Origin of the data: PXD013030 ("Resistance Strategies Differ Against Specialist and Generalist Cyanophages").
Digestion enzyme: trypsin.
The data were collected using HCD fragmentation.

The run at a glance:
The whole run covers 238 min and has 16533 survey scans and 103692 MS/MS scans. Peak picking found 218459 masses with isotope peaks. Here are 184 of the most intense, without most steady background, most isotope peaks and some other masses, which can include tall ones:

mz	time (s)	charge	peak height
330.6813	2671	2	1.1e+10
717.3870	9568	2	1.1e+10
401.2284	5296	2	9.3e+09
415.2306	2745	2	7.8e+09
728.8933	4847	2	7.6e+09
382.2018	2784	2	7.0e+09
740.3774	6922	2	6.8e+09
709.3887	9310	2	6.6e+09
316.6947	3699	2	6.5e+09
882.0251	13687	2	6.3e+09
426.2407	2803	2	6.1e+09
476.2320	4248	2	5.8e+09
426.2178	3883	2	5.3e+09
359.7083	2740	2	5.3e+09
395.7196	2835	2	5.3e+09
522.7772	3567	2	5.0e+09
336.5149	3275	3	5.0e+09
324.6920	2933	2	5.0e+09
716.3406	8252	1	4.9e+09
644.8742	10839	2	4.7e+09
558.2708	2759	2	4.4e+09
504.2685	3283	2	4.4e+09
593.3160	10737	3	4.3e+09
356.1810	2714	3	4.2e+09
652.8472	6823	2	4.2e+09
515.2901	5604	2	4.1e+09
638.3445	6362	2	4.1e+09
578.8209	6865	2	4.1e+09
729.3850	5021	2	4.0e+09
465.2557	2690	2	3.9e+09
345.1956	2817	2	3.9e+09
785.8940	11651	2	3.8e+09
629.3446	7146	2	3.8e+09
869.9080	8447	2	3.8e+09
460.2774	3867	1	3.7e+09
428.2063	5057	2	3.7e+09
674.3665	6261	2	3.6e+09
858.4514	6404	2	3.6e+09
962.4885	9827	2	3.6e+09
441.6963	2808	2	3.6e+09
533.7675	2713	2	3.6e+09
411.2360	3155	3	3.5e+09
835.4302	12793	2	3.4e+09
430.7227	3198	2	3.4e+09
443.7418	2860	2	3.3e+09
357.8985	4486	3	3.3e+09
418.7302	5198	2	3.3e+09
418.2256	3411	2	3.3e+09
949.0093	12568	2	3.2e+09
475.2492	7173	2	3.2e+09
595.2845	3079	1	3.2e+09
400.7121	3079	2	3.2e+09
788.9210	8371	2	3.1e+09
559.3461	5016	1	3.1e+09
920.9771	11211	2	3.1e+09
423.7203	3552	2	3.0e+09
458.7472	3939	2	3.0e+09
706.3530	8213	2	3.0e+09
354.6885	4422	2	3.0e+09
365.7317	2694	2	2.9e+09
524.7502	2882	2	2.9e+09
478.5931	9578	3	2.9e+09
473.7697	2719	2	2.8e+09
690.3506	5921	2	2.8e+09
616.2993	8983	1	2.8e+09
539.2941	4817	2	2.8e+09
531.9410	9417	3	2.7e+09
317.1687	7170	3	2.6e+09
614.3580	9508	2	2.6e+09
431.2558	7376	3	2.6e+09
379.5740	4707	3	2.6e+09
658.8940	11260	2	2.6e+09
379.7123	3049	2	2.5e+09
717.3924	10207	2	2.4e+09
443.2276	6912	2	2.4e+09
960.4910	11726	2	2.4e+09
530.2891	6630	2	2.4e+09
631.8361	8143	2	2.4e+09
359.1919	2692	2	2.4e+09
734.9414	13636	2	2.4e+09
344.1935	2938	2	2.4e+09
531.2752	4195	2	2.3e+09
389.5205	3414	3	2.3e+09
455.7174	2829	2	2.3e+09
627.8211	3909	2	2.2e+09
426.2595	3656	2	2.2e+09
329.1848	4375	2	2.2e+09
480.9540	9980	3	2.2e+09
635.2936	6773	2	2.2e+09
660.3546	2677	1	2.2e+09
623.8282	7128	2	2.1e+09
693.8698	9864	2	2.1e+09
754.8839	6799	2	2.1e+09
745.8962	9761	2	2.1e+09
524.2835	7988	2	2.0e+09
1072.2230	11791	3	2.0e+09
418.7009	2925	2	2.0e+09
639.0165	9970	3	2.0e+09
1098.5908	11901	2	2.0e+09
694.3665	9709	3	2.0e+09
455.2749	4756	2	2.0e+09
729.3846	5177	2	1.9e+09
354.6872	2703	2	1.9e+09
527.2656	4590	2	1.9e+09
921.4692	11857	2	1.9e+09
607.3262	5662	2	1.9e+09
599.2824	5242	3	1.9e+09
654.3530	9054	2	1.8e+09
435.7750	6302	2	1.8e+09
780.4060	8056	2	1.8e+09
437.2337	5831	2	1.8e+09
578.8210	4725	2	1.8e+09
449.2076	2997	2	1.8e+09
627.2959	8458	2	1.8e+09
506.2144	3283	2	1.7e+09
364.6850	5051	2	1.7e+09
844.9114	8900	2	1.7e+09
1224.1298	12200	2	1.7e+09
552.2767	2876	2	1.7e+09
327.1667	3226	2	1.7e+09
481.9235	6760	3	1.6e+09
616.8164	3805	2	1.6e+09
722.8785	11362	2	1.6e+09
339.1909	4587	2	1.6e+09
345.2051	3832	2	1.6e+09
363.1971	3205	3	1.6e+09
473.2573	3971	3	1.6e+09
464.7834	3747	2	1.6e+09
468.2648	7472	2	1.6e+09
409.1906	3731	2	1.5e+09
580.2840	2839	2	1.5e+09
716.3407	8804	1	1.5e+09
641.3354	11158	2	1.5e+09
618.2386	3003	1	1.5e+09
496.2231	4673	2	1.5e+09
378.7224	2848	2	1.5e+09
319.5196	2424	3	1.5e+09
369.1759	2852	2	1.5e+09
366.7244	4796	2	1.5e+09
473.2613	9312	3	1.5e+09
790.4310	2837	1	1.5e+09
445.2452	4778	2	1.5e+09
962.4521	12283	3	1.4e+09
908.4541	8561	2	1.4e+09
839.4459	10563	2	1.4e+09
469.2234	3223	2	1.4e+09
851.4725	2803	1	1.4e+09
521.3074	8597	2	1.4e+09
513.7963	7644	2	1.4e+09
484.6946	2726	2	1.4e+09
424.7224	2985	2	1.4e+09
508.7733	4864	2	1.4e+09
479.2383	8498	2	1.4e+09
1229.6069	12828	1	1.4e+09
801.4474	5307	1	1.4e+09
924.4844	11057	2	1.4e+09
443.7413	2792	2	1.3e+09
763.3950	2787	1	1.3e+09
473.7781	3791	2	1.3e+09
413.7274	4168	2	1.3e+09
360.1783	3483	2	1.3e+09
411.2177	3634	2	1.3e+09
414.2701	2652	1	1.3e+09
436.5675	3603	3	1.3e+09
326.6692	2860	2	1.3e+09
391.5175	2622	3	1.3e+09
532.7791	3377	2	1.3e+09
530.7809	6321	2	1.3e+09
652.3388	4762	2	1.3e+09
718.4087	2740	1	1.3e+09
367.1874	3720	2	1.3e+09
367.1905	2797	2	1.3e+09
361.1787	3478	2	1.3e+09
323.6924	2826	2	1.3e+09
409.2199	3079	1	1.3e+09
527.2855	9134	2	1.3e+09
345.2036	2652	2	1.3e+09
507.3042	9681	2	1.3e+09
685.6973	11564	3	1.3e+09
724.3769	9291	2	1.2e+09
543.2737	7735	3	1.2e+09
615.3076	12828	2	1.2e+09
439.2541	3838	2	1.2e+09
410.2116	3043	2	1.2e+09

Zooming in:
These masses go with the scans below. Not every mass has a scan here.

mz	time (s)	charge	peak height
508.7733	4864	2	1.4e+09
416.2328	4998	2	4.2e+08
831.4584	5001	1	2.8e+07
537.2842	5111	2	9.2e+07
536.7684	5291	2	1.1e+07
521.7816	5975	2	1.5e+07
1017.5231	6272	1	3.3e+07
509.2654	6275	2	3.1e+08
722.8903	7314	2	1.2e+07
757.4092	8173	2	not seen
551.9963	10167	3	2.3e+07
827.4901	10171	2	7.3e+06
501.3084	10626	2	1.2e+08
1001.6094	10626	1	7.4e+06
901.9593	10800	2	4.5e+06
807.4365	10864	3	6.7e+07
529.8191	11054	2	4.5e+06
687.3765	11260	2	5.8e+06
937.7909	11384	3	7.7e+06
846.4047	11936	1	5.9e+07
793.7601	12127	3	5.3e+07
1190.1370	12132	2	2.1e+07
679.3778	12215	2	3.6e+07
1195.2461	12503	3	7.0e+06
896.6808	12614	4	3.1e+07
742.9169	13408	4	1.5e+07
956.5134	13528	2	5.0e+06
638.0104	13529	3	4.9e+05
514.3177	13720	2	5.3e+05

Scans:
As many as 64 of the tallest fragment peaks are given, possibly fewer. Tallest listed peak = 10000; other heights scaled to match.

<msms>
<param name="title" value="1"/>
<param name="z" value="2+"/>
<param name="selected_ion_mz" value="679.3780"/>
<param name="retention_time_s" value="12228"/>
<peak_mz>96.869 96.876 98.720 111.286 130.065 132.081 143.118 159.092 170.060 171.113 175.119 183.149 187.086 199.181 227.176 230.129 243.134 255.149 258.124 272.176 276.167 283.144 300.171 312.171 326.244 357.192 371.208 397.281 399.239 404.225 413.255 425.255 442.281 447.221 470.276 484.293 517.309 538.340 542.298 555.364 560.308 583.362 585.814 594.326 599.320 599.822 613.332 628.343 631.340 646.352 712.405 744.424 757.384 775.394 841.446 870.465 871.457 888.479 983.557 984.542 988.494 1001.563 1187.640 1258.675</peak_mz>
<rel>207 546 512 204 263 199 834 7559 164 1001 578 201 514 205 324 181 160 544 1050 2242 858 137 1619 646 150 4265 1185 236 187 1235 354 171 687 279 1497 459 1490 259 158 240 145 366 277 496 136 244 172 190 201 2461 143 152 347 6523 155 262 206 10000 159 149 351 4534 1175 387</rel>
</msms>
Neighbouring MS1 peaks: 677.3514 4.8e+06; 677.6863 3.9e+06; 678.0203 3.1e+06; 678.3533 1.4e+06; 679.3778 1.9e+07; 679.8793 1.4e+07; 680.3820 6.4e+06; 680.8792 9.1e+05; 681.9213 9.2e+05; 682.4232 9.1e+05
Sequences that fit:
#1 VAWLLEELQTR [very strong]
Annotation: 175.119 y1 +R | 276.167 y2 +T | 404.225 y3 +Q | 517.309 y4 +L | 646.352 y5 +E | 775.394 y6 +E | 888.479 y7 +L | 1001.563 y8 +L | 1187.640 y9 +W | 594.326 y9^2+ | 1258.675 y10 +A | 171.113 b2 +VA | 357.192 b3 +W | 470.276 b4 +L | 583.362 b5 +L | 712.405 b6 +E | 841.446 b7 +E | 628.343 y5-18 | 757.384 y6-18 | 870.465 y7-18 | 871.457 y7-17 | 983.557 y8-18 | 984.542 y8-17 | 585.814 y9-17^2+ | 143.118 a2 | 442.281 a4 | 555.364 a5 | 199.181 internal LL-28 | 227.176 internal LL | 230.129 internal AW-28 | 243.134 internal LE | 258.124 internal AW | 272.176 internal WL-28 | 300.171 internal WL | 371.208 internal AWL | 413.255 internal WLL | 484.293 internal AWLL | 542.298 internal WLLE | 159.092 immonium W

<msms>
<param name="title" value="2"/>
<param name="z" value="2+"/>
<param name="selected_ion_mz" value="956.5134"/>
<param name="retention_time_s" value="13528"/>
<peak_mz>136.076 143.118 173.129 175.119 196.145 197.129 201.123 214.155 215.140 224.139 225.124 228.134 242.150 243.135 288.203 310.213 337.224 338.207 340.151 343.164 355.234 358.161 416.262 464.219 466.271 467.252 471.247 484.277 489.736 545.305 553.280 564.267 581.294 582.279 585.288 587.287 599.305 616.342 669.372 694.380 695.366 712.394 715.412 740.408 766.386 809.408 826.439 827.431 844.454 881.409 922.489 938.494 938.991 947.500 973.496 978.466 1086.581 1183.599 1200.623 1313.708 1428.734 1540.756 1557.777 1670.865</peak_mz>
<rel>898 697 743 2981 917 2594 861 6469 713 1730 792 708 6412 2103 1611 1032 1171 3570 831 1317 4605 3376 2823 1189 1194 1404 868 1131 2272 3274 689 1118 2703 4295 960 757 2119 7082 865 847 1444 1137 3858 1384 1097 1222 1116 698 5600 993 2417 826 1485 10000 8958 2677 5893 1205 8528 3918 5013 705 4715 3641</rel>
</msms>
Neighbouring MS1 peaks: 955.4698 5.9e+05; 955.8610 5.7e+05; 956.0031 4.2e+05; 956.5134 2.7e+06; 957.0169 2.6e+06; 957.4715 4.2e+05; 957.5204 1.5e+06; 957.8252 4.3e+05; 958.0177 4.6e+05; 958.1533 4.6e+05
Sequences that fit:
#1 QLLEDLNLEEVAEQLR [strong]
Annotation: 175.119 y1 +R | 288.203 y2 +L | 416.262 y3 +Q | 545.305 y4 +E | 616.342 y5 +A | 715.412 y6 +V | 844.454 y7 +E | 973.496 y8 +E | 1086.581 y9 +L | 1200.623 y10 +N | 1313.708 y11 +L | 1428.734 y12 +D | 1557.777 y13 +E | 1670.865 y14 +L | 242.150 b2 +QL | 355.234 b3 +L | 484.277 b4 +E | 599.305 b5 +D | 712.394 b6 +L | 826.439 b7 +N | 827.431 y7-17 | 1183.599 y10-17 | 1540.756 y13-17 | 224.139 b2-18 | 225.124 b2-17 | 337.224 b3-18 | 338.207 b3-17 | 466.271 b4-18 | 467.252 b4-17 | 581.294 b5-18 | 582.279 b5-17 | 694.380 b6-18 | 695.366 b6-17 | 809.408 b7-17 | 922.489 b8-17 | 214.155 a2 | 947.500 precursor-18^2+ | 215.140 internal LE-28 | 228.134 internal LN | 243.135 internal LE | 340.151 internal LED-18 | 343.164 internal DLN | 358.161 internal LED | 471.247 internal LLED

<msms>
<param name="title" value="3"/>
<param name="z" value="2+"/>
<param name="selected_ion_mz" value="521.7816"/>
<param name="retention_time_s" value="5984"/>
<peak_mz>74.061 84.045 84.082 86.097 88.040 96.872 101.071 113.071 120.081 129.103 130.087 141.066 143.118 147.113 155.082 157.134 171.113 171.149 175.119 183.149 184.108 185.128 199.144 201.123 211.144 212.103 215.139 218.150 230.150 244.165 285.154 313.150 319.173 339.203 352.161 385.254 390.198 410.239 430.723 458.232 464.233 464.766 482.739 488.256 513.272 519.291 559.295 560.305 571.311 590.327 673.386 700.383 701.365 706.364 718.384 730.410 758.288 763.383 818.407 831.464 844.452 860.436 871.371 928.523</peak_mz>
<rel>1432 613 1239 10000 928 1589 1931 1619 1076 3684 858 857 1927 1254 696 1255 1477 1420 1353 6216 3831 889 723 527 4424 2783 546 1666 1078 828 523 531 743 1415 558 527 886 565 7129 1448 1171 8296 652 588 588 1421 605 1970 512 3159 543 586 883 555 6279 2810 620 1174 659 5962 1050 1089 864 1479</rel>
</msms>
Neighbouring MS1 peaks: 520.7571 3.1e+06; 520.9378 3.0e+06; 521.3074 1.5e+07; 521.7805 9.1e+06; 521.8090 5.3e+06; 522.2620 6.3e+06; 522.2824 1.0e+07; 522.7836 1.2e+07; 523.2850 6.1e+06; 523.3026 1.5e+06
Sequences that fit:
#1 (+26)-NATGLGLGDAK [strong]
Annotation: 147.113 y1 +K | 218.150 y2 +A | 390.198 y4 +GD | 560.305 y6 +GL | 673.386 y7 +L | 730.410 y8 +G | 831.464 y9 +T | 141.066 b1 +(+26)-N | 212.103 b2 +A | 313.150 b3 +T | 129.103 y1-18 | 130.087 y1-17 | 201.123 y2-17 | 352.161 b4-18 | 113.071 a1 | 184.108 a2 | 285.154 a3 | 513.272 precursor-17^2+ | 74.061 immonium T | 84.082 immonium K-17 | 86.097 immonium L/I | 88.040 immonium D

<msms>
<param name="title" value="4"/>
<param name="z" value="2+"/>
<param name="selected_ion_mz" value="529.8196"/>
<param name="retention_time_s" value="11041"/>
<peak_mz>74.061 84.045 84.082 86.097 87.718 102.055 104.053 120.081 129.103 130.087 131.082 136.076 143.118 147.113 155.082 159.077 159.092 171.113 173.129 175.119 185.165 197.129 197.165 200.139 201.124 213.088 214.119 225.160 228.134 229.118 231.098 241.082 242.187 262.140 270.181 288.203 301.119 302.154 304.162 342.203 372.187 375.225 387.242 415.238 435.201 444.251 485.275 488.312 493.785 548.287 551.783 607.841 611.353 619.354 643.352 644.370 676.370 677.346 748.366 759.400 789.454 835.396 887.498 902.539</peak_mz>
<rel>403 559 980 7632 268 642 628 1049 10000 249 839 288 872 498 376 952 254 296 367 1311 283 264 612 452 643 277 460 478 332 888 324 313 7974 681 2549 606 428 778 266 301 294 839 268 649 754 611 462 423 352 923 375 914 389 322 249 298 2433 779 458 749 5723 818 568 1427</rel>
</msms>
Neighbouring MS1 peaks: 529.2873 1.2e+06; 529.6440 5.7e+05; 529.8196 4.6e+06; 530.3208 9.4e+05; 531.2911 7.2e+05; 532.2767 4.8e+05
Sequences that fit:
#1 (cam)-VLIGMLLDK [strong]
Annotation: 147.113 y1 +K | 262.140 y2 +D | 375.225 y3 +L | 488.312 y4 +L | 619.354 y5 +M | 676.370 y6 +G | 789.454 y7 +I | 902.539 y8 +L | 270.181 b2 +(cam)-VL | 130.087 y1-17 | 129.103 a1 | 242.187 a2 | 143.118 internal IG-28 | 171.113 internal IG | 201.124 internal LD-28 | 229.118 internal LD | 302.154 internal IGM | 342.203 internal LLD | 415.238 internal LIGM | 84.082 immonium K-17 | 86.097 immonium L/I | 104.053 immonium M

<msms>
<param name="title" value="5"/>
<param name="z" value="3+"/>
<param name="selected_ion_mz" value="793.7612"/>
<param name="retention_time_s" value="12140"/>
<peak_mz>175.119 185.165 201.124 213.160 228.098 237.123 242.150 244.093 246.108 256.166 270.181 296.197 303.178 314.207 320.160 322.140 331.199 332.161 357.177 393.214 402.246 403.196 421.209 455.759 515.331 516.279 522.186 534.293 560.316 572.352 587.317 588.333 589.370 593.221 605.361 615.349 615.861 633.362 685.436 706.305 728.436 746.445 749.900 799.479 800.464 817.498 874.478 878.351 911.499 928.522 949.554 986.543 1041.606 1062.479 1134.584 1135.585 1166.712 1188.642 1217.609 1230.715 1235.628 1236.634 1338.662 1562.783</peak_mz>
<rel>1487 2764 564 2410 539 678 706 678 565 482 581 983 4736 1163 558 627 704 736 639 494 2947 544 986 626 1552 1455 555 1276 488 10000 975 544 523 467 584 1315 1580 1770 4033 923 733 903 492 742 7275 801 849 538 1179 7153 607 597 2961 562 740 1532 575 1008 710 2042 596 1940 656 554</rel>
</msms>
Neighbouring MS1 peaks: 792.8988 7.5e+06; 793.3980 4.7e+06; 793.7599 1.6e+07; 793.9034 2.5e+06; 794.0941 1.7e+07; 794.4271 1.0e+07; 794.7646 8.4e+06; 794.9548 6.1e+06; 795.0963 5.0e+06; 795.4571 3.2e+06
Sequences that fit:
#1 LVTYGVLAGSTEM(ox)IQDIGLVGAR [very strong]
Annotation: 175.119 y1 +R | 303.178 y3 +GA | 402.246 y4 +V | 515.331 y5 +L | 572.352 y6 +G | 685.436 y7 +I | 800.464 y8 +D | 928.522 y9 +Q | 1041.606 y10 +I | 1188.642 y11 +M(ox) | 1562.783 y15 | 213.160 b2 +LV | 314.207 b3 +T | 534.293 b5 +YG | 633.362 b6 +V | 746.445 b7 +L | 1338.662 b13 | 911.499 y9-17 | 455.759 y9-18^2+ | 296.197 b3-18 | 516.279 b5-18 | 615.349 b6-18 | 728.436 b7-18 | 799.479 b8-18 | 185.165 a2 | 201.124 internal VT | 228.098 internal GST-18 | 242.150 internal IQ | 244.093 internal QD | 246.108 internal GST | 270.181 internal GVL | 320.160 internal YGV | 322.140 internal TYG | 357.177 internal IQD | 421.209 internal VTYG

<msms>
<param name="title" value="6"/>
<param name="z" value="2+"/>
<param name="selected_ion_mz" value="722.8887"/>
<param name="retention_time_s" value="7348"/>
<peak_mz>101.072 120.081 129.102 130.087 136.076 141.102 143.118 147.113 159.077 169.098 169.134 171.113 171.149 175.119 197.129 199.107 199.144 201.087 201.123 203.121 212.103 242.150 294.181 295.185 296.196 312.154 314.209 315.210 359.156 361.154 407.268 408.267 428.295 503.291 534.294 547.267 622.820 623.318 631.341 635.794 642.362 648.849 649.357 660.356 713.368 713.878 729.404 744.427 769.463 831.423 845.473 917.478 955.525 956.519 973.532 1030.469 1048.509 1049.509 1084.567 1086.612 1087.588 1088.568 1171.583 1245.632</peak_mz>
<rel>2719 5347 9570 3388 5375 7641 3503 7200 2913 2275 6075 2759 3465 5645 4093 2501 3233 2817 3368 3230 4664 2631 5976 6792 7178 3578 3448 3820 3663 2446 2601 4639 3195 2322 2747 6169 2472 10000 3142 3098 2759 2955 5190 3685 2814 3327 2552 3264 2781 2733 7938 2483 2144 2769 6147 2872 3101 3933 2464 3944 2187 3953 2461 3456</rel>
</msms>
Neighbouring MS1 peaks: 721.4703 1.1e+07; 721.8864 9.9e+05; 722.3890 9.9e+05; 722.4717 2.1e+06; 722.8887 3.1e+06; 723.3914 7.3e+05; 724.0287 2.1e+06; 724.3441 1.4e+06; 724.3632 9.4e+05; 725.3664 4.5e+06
Sequences that fit:
#1 ASAELQTLQEQVK [very strong]
Annotation: 147.113 y1 +K | 631.341 y5 | 744.427 y6 +L | 845.473 y7 +T | 973.532 y8 +Q | 1086.612 y9 +L | 159.077 b2 +AS | 359.156 b4 +AE | 129.102 y1-18 | 130.087 y1-17 | 955.525 y8-18 | 212.103 b3-18 | 713.878 precursor-18^2+ | 101.072 immonium Q

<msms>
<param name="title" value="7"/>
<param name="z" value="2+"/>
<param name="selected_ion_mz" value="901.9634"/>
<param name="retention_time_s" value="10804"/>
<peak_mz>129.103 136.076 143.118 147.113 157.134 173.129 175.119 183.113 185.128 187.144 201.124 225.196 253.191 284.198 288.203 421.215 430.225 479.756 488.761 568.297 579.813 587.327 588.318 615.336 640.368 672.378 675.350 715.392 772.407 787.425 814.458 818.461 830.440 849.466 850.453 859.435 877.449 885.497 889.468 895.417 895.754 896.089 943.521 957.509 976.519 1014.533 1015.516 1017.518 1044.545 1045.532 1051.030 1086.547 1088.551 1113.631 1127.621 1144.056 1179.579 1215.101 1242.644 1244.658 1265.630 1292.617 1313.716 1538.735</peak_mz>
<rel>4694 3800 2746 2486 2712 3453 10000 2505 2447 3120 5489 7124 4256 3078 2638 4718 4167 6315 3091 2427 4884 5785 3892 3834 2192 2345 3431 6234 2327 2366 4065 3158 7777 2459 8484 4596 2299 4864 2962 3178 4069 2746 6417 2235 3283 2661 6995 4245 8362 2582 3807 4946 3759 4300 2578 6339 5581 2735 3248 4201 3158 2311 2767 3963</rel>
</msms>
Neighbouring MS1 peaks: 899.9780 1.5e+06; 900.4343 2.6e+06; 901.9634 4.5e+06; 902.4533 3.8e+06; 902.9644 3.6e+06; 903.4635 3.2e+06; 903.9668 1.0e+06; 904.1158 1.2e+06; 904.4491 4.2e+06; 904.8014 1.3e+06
Sequences that fit: no peptide assigned

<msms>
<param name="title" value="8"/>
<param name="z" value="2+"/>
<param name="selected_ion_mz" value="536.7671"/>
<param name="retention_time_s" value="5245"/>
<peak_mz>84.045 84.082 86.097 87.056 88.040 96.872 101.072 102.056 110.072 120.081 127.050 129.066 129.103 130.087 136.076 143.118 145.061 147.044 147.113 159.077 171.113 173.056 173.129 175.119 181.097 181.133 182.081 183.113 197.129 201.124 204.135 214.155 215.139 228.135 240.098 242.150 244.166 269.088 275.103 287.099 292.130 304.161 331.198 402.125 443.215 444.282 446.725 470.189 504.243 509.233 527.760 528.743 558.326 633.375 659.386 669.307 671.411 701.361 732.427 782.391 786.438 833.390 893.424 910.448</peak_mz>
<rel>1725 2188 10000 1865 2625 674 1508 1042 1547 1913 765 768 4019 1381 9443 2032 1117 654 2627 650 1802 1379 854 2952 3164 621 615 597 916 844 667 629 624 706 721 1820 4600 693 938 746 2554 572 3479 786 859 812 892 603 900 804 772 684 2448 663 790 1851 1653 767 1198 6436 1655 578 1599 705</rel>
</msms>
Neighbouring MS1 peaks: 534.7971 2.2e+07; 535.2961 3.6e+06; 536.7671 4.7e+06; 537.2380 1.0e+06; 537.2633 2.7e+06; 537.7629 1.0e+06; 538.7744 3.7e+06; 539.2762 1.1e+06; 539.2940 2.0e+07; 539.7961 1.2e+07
Sequences that fit:
#1 DGNDLNLSPK [very strong]
Annotation: 147.113 y1 +K | 244.166 y2 +P | 331.198 y3 +S | 444.282 y4 +L | 558.326 y5 +N | 671.411 y6 +L | 786.438 y7 +D | 173.056 b2 +DG | 287.099 b3 +N | 402.125 b4 +D | 129.103 y1-18 | 130.087 y1-17 | 269.088 b3-18 | 88.040 a1 | 145.061 a2 | 527.760 precursor-18^2+ | 84.082 immonium K-17 | 86.097 immonium L/I | 87.056 immonium N

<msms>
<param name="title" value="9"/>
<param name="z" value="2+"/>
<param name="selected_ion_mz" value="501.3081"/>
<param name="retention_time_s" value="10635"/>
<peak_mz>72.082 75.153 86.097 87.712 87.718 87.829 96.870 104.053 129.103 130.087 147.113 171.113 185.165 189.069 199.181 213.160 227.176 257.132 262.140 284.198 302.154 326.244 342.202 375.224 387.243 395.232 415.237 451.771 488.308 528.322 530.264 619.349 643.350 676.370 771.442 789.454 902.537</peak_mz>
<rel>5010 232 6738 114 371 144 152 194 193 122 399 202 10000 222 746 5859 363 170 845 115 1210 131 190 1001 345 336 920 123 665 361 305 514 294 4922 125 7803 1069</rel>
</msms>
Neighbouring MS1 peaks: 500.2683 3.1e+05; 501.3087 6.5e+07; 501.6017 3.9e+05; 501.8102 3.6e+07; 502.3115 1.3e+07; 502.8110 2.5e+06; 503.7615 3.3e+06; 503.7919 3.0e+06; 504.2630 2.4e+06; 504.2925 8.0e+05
Against scan 4, this peptide measures about 57.02 Da lighter. Shared peaks include that scan's y1, y2, y3, y4, y5, y6, y7 and y8. Moved by the same mass: scan 4's b2 to 213.160.
Sequences that fit:
#1 VLIGMLLDK [very strong]
Annotation: 147.113 y1 +K | 262.140 y2 +D | 375.224 y3 +L | 488.308 y4 +L | 619.349 y5 +M | 676.370 y6 +G | 789.454 y7 +I | 395.232 y7^2+ | 902.537 y8 +L | 451.771 y8^2+ | 213.160 b2 +VL | 326.244 b3 +I | 129.103 y1-18 | 130.087 y1-17 | 771.442 y7-18 | 185.165 a2 | 171.113 internal IG | 189.069 internal GM | 199.181 internal LI-28 | 227.176 internal LI | 284.198 internal LIG | 302.154 internal IGM | 342.202 internal LLD | 415.237 internal LIGM | 72.082 immonium V | 86.097 immonium L/I | 104.053 immonium M

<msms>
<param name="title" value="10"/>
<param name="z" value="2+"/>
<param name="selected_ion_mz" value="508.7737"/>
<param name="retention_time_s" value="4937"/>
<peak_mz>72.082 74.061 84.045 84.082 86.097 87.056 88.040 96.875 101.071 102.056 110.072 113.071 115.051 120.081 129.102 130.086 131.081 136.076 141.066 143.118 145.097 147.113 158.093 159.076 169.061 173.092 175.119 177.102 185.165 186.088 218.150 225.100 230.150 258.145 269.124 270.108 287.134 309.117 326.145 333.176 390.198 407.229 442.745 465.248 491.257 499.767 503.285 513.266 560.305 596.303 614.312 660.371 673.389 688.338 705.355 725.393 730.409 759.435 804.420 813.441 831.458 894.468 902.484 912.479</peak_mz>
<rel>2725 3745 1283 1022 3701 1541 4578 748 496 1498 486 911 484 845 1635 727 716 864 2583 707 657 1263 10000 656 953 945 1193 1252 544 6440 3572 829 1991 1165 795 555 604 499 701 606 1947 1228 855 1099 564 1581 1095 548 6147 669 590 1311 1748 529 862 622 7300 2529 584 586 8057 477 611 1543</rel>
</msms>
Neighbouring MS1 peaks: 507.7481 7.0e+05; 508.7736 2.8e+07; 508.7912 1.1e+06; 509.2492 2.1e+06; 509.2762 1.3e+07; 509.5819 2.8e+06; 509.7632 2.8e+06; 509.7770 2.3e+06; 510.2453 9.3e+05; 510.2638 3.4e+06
Relative to scan 3, the neutral mass is about 26.02 Da lighter. Shared peaks include scan 3's y1, y2, y4, y6, y7, y8 and y9. Shifted by that mass: scan 3's b2 to 186.088, b3 to 287.134.
Sequences that fit:
#1 NATGLGLGDAK [very strong]
Annotation: 147.113 y1 +K | 218.150 y2 +A | 333.176 y3 +D | 390.198 y4 +G | 503.285 y5 +L | 560.305 y6 +G | 673.389 y7 +L | 730.409 y8 +G | 831.458 y9 +T | 186.088 b2 +NA | 287.134 b3 +T | 129.102 y1-18 | 130.086 y1-17 | 813.441 y9-18 | 407.229 y9-18^2+ | 442.745 y10-18^2+ | 169.061 b2-17 | 269.124 b3-18 | 270.108 b3-17 | 326.145 b4-18 | 87.056 a1 | 158.093 a2 | 499.767 precursor-18^2+ | 131.081 internal TG-28 | 141.066 internal TG-18 | 145.097 internal AT-28 | 159.076 internal TG | 173.092 internal AT | 74.061 immonium T | 84.082 immonium K-17 | 86.097 immonium L/I | 88.040 immonium D

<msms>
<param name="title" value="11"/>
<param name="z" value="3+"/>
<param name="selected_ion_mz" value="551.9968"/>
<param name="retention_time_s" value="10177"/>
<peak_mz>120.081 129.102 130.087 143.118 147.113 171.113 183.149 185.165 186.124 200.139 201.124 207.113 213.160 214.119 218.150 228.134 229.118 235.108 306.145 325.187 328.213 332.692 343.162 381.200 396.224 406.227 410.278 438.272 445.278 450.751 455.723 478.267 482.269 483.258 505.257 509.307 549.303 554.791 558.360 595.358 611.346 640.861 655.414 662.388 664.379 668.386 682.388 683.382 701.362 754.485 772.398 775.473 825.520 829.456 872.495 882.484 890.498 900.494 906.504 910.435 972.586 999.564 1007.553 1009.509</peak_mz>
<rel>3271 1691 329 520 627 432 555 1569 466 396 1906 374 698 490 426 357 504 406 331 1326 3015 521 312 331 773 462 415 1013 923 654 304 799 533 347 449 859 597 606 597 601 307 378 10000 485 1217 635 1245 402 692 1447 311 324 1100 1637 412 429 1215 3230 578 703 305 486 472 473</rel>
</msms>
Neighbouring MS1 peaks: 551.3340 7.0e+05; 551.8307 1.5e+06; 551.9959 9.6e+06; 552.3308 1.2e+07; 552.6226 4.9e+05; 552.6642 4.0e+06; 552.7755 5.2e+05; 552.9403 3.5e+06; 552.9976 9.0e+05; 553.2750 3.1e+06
Sequences that fit:
#1 KAPGAGLSFAVPINLAK [very strong]
Annotation: 147.113 y1 +K | 218.150 y2 +A | 445.278 y4 +NL | 558.360 y5 +I | 655.414 y6 +P | 328.213 y6^2+ | 754.485 y7 +V | 825.520 y8 +A | 972.586 y9 +F | 200.139 b2 +KA | 482.269 b6 | 595.358 b7 +L | 682.388 b8 +S | 829.456 b9 +F | 900.494 b10 +A | 450.751 b10^2+ | 999.564 b11 +V | 129.102 y1-18 | 130.087 y1-17 | 201.124 y2-17 | 664.379 b8-18 | 332.692 b8-18^2+ | 406.227 b9-18^2+ | 882.484 b10-18 | 872.495 a10 | 143.118 internal GL-28 | 171.113 internal GL | 207.113 internal SF-28 | 228.134 internal IN | 235.108 internal SF | 306.145 internal SFA | 325.187 internal PIN | 396.224 internal PGAGL | 438.272 internal PINL | 483.258 internal PGAGLS | 509.307 internal PINLA | 120.081 immonium F

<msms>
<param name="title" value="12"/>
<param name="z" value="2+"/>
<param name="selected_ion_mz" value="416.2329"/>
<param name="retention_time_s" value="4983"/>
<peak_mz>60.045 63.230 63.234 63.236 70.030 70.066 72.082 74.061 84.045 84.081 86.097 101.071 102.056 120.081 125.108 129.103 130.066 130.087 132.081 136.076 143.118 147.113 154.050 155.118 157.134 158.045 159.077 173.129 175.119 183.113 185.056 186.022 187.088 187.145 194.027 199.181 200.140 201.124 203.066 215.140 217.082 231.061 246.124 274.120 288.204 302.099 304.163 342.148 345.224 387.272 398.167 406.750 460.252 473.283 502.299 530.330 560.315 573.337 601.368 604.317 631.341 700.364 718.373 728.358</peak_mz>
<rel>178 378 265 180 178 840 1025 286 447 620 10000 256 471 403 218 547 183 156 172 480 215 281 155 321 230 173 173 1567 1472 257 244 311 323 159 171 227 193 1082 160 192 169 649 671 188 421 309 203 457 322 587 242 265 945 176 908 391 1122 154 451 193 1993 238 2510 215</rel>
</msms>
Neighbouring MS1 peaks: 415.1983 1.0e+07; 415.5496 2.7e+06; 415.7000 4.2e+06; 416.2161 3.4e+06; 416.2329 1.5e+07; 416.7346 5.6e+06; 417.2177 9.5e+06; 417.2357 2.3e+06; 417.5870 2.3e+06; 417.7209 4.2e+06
Sequences that fit:
#1 LSEDVIR [very strong]
Annotation: 175.119 y1 +R | 288.204 y2 +I | 387.272 y3 +V | 502.299 y4 +D | 631.341 y5 +E | 718.373 y6 +S | 201.124 b2 +LS | 700.364 y6-18 | 183.113 b2-18 | 173.129 a2 | 217.082 internal SE | 60.045 immonium S | 72.082 immonium V | 84.045 immonium E-18 | 86.097 immonium L/I | 102.056 immonium E

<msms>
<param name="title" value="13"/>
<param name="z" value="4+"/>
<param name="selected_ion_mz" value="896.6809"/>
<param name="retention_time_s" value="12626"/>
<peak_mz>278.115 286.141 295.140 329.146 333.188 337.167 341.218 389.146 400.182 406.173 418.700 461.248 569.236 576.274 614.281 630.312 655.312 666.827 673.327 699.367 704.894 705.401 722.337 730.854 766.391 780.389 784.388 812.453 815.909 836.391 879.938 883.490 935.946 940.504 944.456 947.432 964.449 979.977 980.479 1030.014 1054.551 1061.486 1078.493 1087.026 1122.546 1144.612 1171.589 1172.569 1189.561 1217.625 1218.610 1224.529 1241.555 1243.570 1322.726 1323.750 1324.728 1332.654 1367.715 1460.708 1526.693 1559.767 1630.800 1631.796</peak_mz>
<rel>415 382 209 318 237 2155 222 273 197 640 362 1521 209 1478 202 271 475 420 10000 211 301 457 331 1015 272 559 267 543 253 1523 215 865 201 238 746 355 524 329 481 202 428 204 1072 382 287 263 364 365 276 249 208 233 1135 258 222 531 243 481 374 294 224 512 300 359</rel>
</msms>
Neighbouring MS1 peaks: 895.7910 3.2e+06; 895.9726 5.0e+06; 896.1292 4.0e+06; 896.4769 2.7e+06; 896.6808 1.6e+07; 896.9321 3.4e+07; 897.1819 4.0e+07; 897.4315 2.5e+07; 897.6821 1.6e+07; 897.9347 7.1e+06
Sequences that fit: unassigned

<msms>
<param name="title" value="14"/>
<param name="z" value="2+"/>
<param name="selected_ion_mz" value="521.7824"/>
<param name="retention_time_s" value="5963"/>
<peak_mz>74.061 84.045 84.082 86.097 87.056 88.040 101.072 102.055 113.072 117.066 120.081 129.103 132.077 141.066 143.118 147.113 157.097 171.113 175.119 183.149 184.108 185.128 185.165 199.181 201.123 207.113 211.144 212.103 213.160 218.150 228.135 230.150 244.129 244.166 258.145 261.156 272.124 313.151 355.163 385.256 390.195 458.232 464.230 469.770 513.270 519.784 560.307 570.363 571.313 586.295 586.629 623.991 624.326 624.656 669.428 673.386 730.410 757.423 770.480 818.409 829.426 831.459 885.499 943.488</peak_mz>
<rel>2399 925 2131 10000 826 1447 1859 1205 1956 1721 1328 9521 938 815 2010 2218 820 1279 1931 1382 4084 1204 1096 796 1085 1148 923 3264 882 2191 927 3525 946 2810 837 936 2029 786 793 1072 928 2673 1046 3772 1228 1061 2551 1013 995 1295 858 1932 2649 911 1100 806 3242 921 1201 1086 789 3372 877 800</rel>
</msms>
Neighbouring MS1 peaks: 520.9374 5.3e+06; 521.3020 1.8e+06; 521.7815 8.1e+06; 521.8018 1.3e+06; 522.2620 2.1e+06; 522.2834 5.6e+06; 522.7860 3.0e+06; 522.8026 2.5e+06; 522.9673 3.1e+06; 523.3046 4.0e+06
Same precursor as scan 3 and at about the same time. Recurring here: that scan's b3, y1, y2, y4, y6, y7, y8 and y9.
Sequences that fit:
#1 (+26)-NATGLGLGDAK [strong]
Annotation: 147.113 y1 +K | 218.150 y2 +A | 390.195 y4 +GD | 560.307 y6 +GL | 673.386 y7 +L | 730.410 y8 +G | 831.459 y9 +T | 141.066 b1 +(+26)-N | 212.103 b2 +A | 313.151 b3 +T | 129.103 y1-18 | 201.123 y2-17 | 113.072 a1 | 184.108 a2 | 513.270 precursor-17^2+ | 228.135 internal GLG | 74.061 immonium T | 84.082 immonium K-17 | 86.097 immonium L/I | 87.056 immonium N | 88.040 immonium D

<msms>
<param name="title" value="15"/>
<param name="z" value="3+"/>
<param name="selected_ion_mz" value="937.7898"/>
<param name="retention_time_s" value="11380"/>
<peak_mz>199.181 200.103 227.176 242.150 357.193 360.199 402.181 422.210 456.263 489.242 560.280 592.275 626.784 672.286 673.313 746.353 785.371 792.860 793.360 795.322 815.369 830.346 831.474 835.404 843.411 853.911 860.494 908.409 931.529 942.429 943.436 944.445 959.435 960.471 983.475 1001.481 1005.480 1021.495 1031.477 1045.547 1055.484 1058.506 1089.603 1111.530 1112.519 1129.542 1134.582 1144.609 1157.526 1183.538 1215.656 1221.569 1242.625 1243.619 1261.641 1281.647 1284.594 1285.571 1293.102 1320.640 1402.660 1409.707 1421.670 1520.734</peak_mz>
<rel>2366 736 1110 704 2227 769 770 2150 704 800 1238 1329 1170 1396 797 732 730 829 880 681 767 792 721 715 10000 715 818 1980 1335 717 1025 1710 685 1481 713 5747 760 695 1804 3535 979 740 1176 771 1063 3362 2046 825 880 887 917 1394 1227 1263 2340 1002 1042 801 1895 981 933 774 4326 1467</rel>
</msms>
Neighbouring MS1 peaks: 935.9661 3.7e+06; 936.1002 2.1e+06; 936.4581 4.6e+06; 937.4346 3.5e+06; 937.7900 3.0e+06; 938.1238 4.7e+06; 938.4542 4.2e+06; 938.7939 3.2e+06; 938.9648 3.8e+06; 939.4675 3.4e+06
Sequences that fit:
#1 LLPADSEHSAIFQC(cam)LQGTPWAENAR [very strong]
Annotation: 360.199 y3 +NAR | 489.242 y4 +E | 560.280 y5 +A | 746.353 y6 +W | 843.411 y7 +P | 422.210 y7^2+ | 1001.481 y9 +GT | 1129.542 y10 +Q | 1242.625 y11 +L | 1402.660 y12 +C(cam) | 1293.102 y23^2+ | 227.176 b2 +LL | 1021.495 b10 | 1134.582 b11 +I | 1281.647 b12 +F | 1409.707 b13 +Q | 785.371 b14^2+ +C(cam) | 983.475 y9-18 | 1111.530 y10-18 | 1112.519 y10-17 | 1284.594 y23-17^2+ | 199.181 a2 | 242.150 internal LQ | 402.181 internal QC(cam)L | 1243.619 y11 iso1

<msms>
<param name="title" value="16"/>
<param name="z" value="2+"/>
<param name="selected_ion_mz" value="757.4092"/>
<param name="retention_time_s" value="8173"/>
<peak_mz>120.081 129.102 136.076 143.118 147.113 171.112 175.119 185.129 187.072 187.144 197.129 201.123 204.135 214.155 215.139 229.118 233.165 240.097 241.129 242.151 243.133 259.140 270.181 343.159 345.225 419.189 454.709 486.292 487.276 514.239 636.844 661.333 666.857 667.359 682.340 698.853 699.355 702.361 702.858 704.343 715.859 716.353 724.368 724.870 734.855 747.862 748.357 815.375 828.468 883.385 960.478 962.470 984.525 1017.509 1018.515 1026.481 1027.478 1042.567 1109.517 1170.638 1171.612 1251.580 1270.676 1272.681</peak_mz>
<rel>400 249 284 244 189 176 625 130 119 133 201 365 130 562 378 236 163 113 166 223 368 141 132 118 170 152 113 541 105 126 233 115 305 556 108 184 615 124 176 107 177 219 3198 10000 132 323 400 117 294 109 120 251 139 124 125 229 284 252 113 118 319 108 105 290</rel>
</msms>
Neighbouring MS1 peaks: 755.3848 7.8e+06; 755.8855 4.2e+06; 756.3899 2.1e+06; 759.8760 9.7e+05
Sequences that fit:
#1 LTESVEQQLPEIK [strong]
Annotation: 147.113 y1 +K | 486.292 y4 +PEI | 984.525 y8 | 1170.638 y10 +SV | 215.139 b2 +LT | 129.102 y1-18 | 197.129 b2-18 | 187.144 a2

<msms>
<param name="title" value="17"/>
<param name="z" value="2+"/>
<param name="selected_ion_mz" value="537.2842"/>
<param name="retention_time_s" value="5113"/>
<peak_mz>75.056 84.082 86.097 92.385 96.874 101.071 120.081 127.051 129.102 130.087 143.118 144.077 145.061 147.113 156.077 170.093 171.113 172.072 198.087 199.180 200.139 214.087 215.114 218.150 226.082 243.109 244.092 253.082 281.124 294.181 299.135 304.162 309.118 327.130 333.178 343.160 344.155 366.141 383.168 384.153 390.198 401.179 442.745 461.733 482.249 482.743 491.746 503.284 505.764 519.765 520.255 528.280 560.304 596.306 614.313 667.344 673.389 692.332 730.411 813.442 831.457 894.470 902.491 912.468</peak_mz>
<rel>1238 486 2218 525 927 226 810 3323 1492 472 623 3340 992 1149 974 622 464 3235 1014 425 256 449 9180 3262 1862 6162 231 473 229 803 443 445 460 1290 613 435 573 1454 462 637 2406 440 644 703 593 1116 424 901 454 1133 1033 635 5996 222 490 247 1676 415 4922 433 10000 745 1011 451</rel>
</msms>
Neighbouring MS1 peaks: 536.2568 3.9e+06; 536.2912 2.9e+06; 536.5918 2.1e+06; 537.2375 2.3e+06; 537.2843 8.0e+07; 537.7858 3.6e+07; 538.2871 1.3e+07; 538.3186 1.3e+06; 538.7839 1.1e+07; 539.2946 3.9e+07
Compared with scan 10, the neutral mass is about 57.02 Da heavier. The peaks in common include scan 10's y2, y3, y4, y5, y6, y7, y8 and y9. Moved by the same mass: that scan's b2 to 243.109, b3 to 344.155.
Sequences that fit:
#1 (cam)-NATGLGLGDAK [moderate]
Annotation: 147.113 y1 +K | 218.150 y2 +A | 333.178 y3 +D | 390.198 y4 +G | 503.284 y5 +L | 560.304 y6 +G | 673.389 y7 +L | 730.411 y8 +G | 831.457 y9 +T | 902.491 y10 +A | 172.072 b1 +(cam)-N | 243.109 b2 +A | 344.155 b3 +T | 401.179 b4 +G | 129.102 y1-18 | 130.087 y1-17 | 200.139 y2-18 | 813.442 y9-18 | 442.745 y10-18^2+ | 226.082 b2-17 | 327.130 b3-17 | 383.168 b4-18 | 384.153 b4-17 | 667.344 b7-17 | 144.077 a1 | 215.114 a2 | 528.280 precursor-18^2+ | 143.118 internal GL-28 | 171.113 internal GL | 244.092 internal GDA | 343.160 internal GLGD | 84.082 immonium K-17 | 86.097 immonium L/I

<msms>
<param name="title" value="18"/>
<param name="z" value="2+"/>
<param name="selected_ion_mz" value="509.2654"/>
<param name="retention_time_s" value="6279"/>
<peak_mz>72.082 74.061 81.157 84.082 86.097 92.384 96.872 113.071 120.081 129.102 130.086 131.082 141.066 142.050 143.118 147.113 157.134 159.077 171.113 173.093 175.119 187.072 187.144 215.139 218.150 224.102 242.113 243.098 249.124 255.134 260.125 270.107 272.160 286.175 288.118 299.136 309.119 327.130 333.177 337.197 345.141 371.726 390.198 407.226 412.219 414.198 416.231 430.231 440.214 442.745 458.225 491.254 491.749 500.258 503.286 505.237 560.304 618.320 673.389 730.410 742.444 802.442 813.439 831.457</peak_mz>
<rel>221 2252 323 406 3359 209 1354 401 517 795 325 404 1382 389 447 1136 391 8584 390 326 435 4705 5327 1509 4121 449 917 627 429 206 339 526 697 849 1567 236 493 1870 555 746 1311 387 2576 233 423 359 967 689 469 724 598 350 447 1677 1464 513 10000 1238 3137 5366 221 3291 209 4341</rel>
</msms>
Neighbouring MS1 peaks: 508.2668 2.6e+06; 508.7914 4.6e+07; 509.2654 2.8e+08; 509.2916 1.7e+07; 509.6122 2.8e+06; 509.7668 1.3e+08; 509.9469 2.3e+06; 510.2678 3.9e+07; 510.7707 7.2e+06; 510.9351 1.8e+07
Compared with scan 10, the neutral mass is about 0.98 Da heavier. The peaks in common include that scan's y2, y3, y4, y5, y6, y7, y8 and y9. Moved by the same mass: scan 10's b2 to 187.072, b3 to 288.118.
Sequences that fit:
#1 N(deam)ATGLGLGDAK [very strong]
Annotation: 147.113 y1 +K | 218.150 y2 +A | 333.177 y3 +D | 390.198 y4 +G | 503.286 y5 +L | 560.304 y6 +G | 673.389 y7 +L | 337.197 y7^2+ | 730.410 y8 +G | 831.457 y9 +T | 416.231 y9^2+ | 187.072 b2 +N(deam)A | 288.118 b3 +T | 345.141 b4 +G | 458.225 b5 +L | 129.102 y1-18 | 130.086 y1-17 | 813.439 y9-18 | 407.226 y9-18^2+ | 442.745 y10-18^2+ | 270.107 b3-18 | 327.130 b4-18 | 440.214 b5-18 | 159.077 a2 | 260.125 a3 | 430.231 a5 | 500.258 precursor-18^2+ | 143.118 internal GL-28 | 171.113 internal GL | 173.093 internal AT | 272.160 internal TGL | 74.061 immonium T | 84.082 immonium K-17 | 86.097 immonium L/I

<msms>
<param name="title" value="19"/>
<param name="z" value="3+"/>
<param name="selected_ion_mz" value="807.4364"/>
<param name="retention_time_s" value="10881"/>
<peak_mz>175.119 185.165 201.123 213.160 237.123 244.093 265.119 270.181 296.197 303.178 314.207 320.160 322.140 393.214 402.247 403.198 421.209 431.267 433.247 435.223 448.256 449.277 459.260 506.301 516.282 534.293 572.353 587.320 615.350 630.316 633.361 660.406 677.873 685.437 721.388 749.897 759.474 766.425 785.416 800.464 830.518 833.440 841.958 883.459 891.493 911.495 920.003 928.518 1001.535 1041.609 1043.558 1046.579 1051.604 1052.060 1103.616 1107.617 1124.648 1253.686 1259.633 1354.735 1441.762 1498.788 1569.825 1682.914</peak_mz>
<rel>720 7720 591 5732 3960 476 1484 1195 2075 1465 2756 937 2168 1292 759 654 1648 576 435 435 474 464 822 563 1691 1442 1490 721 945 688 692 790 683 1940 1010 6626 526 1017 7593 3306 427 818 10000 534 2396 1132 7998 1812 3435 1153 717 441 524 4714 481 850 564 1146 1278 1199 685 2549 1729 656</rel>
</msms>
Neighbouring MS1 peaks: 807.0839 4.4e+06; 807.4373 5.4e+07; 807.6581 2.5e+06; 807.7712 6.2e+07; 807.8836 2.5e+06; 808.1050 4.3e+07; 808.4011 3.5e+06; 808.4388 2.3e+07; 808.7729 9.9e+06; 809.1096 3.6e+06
Sequences that fit: no reliable match

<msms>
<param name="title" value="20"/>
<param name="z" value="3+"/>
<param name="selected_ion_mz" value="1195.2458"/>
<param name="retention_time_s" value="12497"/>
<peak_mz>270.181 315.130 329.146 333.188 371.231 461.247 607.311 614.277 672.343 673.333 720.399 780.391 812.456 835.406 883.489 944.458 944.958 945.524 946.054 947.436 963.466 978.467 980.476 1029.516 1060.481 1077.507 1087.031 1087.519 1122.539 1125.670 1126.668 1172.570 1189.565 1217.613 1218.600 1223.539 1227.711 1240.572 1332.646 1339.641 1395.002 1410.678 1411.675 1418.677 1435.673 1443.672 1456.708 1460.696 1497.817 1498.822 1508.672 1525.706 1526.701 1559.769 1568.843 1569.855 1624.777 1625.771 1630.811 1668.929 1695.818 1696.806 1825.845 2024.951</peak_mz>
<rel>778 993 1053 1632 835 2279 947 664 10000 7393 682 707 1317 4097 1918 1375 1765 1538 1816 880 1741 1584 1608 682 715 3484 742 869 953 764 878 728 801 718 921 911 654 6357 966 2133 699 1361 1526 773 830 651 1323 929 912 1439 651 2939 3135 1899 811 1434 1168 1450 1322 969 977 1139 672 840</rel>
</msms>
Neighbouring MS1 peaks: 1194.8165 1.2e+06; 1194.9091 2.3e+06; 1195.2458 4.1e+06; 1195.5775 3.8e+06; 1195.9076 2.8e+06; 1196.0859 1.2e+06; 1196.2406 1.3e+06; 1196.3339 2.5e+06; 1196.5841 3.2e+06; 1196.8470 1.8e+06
Sequences that fit: no peptide assigned

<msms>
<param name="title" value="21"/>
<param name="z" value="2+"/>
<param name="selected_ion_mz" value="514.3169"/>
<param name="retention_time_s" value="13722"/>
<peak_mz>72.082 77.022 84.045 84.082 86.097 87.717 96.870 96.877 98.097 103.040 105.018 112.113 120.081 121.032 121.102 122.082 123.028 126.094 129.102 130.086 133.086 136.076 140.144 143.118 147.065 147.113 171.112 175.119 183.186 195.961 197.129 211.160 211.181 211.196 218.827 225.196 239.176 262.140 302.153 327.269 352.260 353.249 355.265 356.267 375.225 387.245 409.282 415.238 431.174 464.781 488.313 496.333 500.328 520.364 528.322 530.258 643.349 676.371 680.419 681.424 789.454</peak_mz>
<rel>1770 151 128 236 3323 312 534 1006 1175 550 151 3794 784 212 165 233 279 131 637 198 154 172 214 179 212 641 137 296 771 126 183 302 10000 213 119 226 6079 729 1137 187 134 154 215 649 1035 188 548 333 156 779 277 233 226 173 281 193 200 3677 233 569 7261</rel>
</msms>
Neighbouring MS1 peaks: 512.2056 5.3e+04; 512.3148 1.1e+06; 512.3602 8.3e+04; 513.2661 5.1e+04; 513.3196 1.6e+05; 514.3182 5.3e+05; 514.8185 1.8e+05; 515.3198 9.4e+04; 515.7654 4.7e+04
Relative to scan 9, the neutral mass is about 26.02 Da heavier. The peaks in common include that scan's y1, y2, y3, y4, y6 and y7. Moved by the same mass: that scan's b2 to 239.176, b3 to 352.260.
Sequences that fit:
#1 (+26)-VLIGMLLDK [moderate]
Annotation: 147.113 y1 +K | 262.140 y2 +D | 375.225 y3 +L | 488.313 y4 +L | 676.371 y6 +GM | 789.454 y7 +I | 126.094 b1 +(+26)-V | 239.176 b2 +L | 352.260 b3 +I | 409.282 b4 +G | 129.102 y1-18 | 130.086 y1-17 | 98.097 a1 | 211.181 a2 | 143.118 internal IG-28 | 171.112 internal IG | 302.153 internal IGM | 415.238 internal LIGM | 72.082 immonium V | 84.082 immonium K-17 | 86.097 immonium L/I

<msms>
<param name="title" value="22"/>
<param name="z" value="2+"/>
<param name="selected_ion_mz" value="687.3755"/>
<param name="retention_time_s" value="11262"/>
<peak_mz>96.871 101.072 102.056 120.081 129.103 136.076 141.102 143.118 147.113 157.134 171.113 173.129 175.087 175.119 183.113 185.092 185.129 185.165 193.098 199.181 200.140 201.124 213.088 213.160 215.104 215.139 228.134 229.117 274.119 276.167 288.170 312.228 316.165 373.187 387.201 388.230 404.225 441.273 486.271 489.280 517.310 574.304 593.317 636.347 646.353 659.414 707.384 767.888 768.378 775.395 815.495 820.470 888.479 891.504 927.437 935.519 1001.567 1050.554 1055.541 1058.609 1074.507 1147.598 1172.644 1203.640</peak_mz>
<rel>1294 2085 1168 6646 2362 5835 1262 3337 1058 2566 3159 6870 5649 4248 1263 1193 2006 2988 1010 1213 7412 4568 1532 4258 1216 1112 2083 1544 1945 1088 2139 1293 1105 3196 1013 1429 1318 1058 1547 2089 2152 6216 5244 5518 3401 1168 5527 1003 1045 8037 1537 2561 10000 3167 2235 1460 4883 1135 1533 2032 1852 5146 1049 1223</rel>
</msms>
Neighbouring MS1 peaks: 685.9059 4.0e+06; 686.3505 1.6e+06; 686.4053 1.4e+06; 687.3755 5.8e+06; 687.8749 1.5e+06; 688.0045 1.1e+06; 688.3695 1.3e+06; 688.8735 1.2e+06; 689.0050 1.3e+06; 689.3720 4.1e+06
Against scan 1, this peptide measures about 15.99 Da heavier. Recurring here: that scan's y1, y2, y3, y4, y5, y6, y7 and y8. Shifted by that mass: that scan's b3 to 373.187, b4 to 486.271, y9 to 1203.640.
Sequences that fit:
#1 VAW(ox)LLEELQTR [strong]
Annotation: 175.119 y1 +R | 276.167 y2 +T | 404.225 y3 +Q | 517.310 y4 +L | 646.353 y5 +E | 775.395 y6 +E | 888.479 y7 +L | 1001.567 y8 +L | 1203.640 y9 +W(ox) | 171.113 b2 +VA | 373.187 b3 +W(ox) | 486.271 b4 +L | 387.201 y3-17 | 593.317 y9-18^2+ | 143.118 a2 | 101.072 immonium Q | 102.056 immonium E

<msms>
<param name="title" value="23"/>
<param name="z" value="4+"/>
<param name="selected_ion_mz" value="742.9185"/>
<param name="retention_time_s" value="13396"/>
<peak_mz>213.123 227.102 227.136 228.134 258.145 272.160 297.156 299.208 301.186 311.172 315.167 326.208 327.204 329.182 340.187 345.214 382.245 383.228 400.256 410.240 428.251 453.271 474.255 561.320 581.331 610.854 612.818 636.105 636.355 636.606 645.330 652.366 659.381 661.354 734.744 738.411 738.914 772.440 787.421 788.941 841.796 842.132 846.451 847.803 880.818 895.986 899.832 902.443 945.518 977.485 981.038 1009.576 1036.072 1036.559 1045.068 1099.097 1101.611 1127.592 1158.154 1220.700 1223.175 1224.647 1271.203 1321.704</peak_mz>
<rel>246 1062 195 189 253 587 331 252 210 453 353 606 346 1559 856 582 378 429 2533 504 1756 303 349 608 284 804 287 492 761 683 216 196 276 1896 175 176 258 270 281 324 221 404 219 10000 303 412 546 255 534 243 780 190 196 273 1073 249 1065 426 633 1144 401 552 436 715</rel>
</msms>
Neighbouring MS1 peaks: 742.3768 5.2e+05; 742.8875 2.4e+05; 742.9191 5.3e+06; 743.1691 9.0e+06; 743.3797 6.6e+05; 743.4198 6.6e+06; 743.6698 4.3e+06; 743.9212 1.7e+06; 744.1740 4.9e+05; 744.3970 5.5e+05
Sequences that fit:
#1 TGLGVPEILQAVVDRVPPPKDALEEPTK [very strong]
Annotation: 345.214 y3 +PTK | 474.255 y4 +E | 787.421 y7 +ALE | 902.443 y8 +D | 1127.592 y10 +PK | 1224.647 y11 +P | 1321.704 y12 +P | 661.354 y12^2+ | 788.941 y14^2+ +RV | 846.451 y15^2+ +D | 895.986 y16^2+ +V | 945.518 y17^2+ +V | 981.038 y18^2+ +A | 1045.068 y19^2+ +Q | 1101.611 y20^2+ +L | 734.744 y20^3+ | 1158.154 y21^2+ +I | 772.440 y21^3+ | 1271.203 y23^2+ +PE | 847.803 y23^3+ | 880.818 y24^3+ +V | 899.832 y25^3+ +G | 272.160 b3 +TGL | 329.182 b4 +G | 428.251 b5 +V | 327.204 y3-18 | 1036.072 y19-18^2+ | 1036.559 y19-17^2+ | 311.172 b4-18 | 410.240 b5-18 | 301.186 a4 | 400.256 a5 | 738.411 precursor-18^4+ | 227.102 internal PE | 228.134 internal GLG | 315.167 internal KDA | 340.187 internal PEI | 453.271 internal PEIL | 581.331 internal PEILQ | 652.366 internal PEILQA

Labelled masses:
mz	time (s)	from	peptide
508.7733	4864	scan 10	NATGLGLGDAK
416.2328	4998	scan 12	LSEDVIR
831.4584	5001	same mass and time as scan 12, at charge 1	LSEDVIR
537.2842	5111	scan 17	(cam)-NATGLGLGDAK (uncertain)
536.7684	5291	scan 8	DGNDLNLSPK
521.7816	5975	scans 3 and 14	(+26)-NATGLGLGDAK
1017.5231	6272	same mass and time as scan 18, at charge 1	N(deam)ATGLGLGDAK
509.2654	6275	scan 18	N(deam)ATGLGLGDAK
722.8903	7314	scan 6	ASAELQTLQEQVK
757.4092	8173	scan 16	LTESVEQQLPEIK
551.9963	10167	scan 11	KAPGAGLSFAVPINLAK
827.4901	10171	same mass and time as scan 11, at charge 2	KAPGAGLSFAVPINLAK
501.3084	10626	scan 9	VLIGMLLDK
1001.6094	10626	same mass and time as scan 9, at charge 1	VLIGMLLDK
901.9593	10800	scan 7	unknown
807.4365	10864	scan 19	unknown
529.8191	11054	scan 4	(cam)-VLIGMLLDK
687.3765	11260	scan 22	VAW(ox)LLEELQTR
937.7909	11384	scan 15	LLPADSEHSAIFQC(cam)LQGTPWAENAR
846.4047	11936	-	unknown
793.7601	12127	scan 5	LVTYGVLAGSTEM(ox)IQDIGLVGAR
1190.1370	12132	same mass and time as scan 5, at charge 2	LVTYGVLAGSTEM(ox)IQDIGLVGAR
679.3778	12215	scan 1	VAWLLEELQTR
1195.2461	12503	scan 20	unknown
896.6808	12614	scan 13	unknown
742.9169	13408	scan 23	TGLGVPEILQAVVDRVPPPKDALEEPTK
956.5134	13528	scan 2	QLLEDLNLEEVAEQLR
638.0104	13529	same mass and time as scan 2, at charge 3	QLLEDLNLEEVAEQLR
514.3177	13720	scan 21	(+26)-VLIGMLLDK (uncertain)